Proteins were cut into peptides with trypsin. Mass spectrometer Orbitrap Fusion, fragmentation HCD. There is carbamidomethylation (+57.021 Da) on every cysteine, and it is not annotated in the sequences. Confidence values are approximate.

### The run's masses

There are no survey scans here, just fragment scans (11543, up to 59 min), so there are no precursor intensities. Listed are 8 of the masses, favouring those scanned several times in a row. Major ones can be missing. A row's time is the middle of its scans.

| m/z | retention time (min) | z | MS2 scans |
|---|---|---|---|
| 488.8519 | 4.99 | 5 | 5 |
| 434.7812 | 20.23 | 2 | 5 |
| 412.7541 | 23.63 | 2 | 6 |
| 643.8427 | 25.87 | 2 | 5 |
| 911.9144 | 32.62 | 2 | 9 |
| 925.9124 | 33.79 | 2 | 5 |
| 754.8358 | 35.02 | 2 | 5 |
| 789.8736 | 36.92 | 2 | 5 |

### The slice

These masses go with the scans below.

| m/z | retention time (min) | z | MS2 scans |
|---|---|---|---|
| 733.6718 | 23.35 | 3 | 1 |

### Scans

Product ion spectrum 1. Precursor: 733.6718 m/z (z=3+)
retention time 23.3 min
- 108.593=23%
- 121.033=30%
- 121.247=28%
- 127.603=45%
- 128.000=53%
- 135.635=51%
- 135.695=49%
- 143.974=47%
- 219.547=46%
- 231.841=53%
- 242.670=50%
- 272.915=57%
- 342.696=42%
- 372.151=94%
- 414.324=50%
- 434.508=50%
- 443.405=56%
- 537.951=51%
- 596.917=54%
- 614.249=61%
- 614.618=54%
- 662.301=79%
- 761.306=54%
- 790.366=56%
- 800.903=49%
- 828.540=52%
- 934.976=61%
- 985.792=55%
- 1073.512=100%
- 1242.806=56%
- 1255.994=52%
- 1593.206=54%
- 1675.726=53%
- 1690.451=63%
What it could be:
1) GDAGAP(+15.99)GAP(+15.99)GSQGAP(+15.99)GLQGMP(+15.99)GER, probability 0.35
2) GDAGAP(+15.99)GAP(+15.99)GSQGAP(+15.99)GLQGM(+15.99)PGER, probability 0.05
Peak annotations, taking the likeliest candidate:
662.301  y6
790.366  y7
1073.512  y10
372.151  b5

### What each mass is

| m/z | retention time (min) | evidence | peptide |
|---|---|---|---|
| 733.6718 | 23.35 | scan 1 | GDAGAP(+15.99)GAP(+15.99)GSQGAP(+15.99)GLQGMP(+15.99)GER (only a guess) |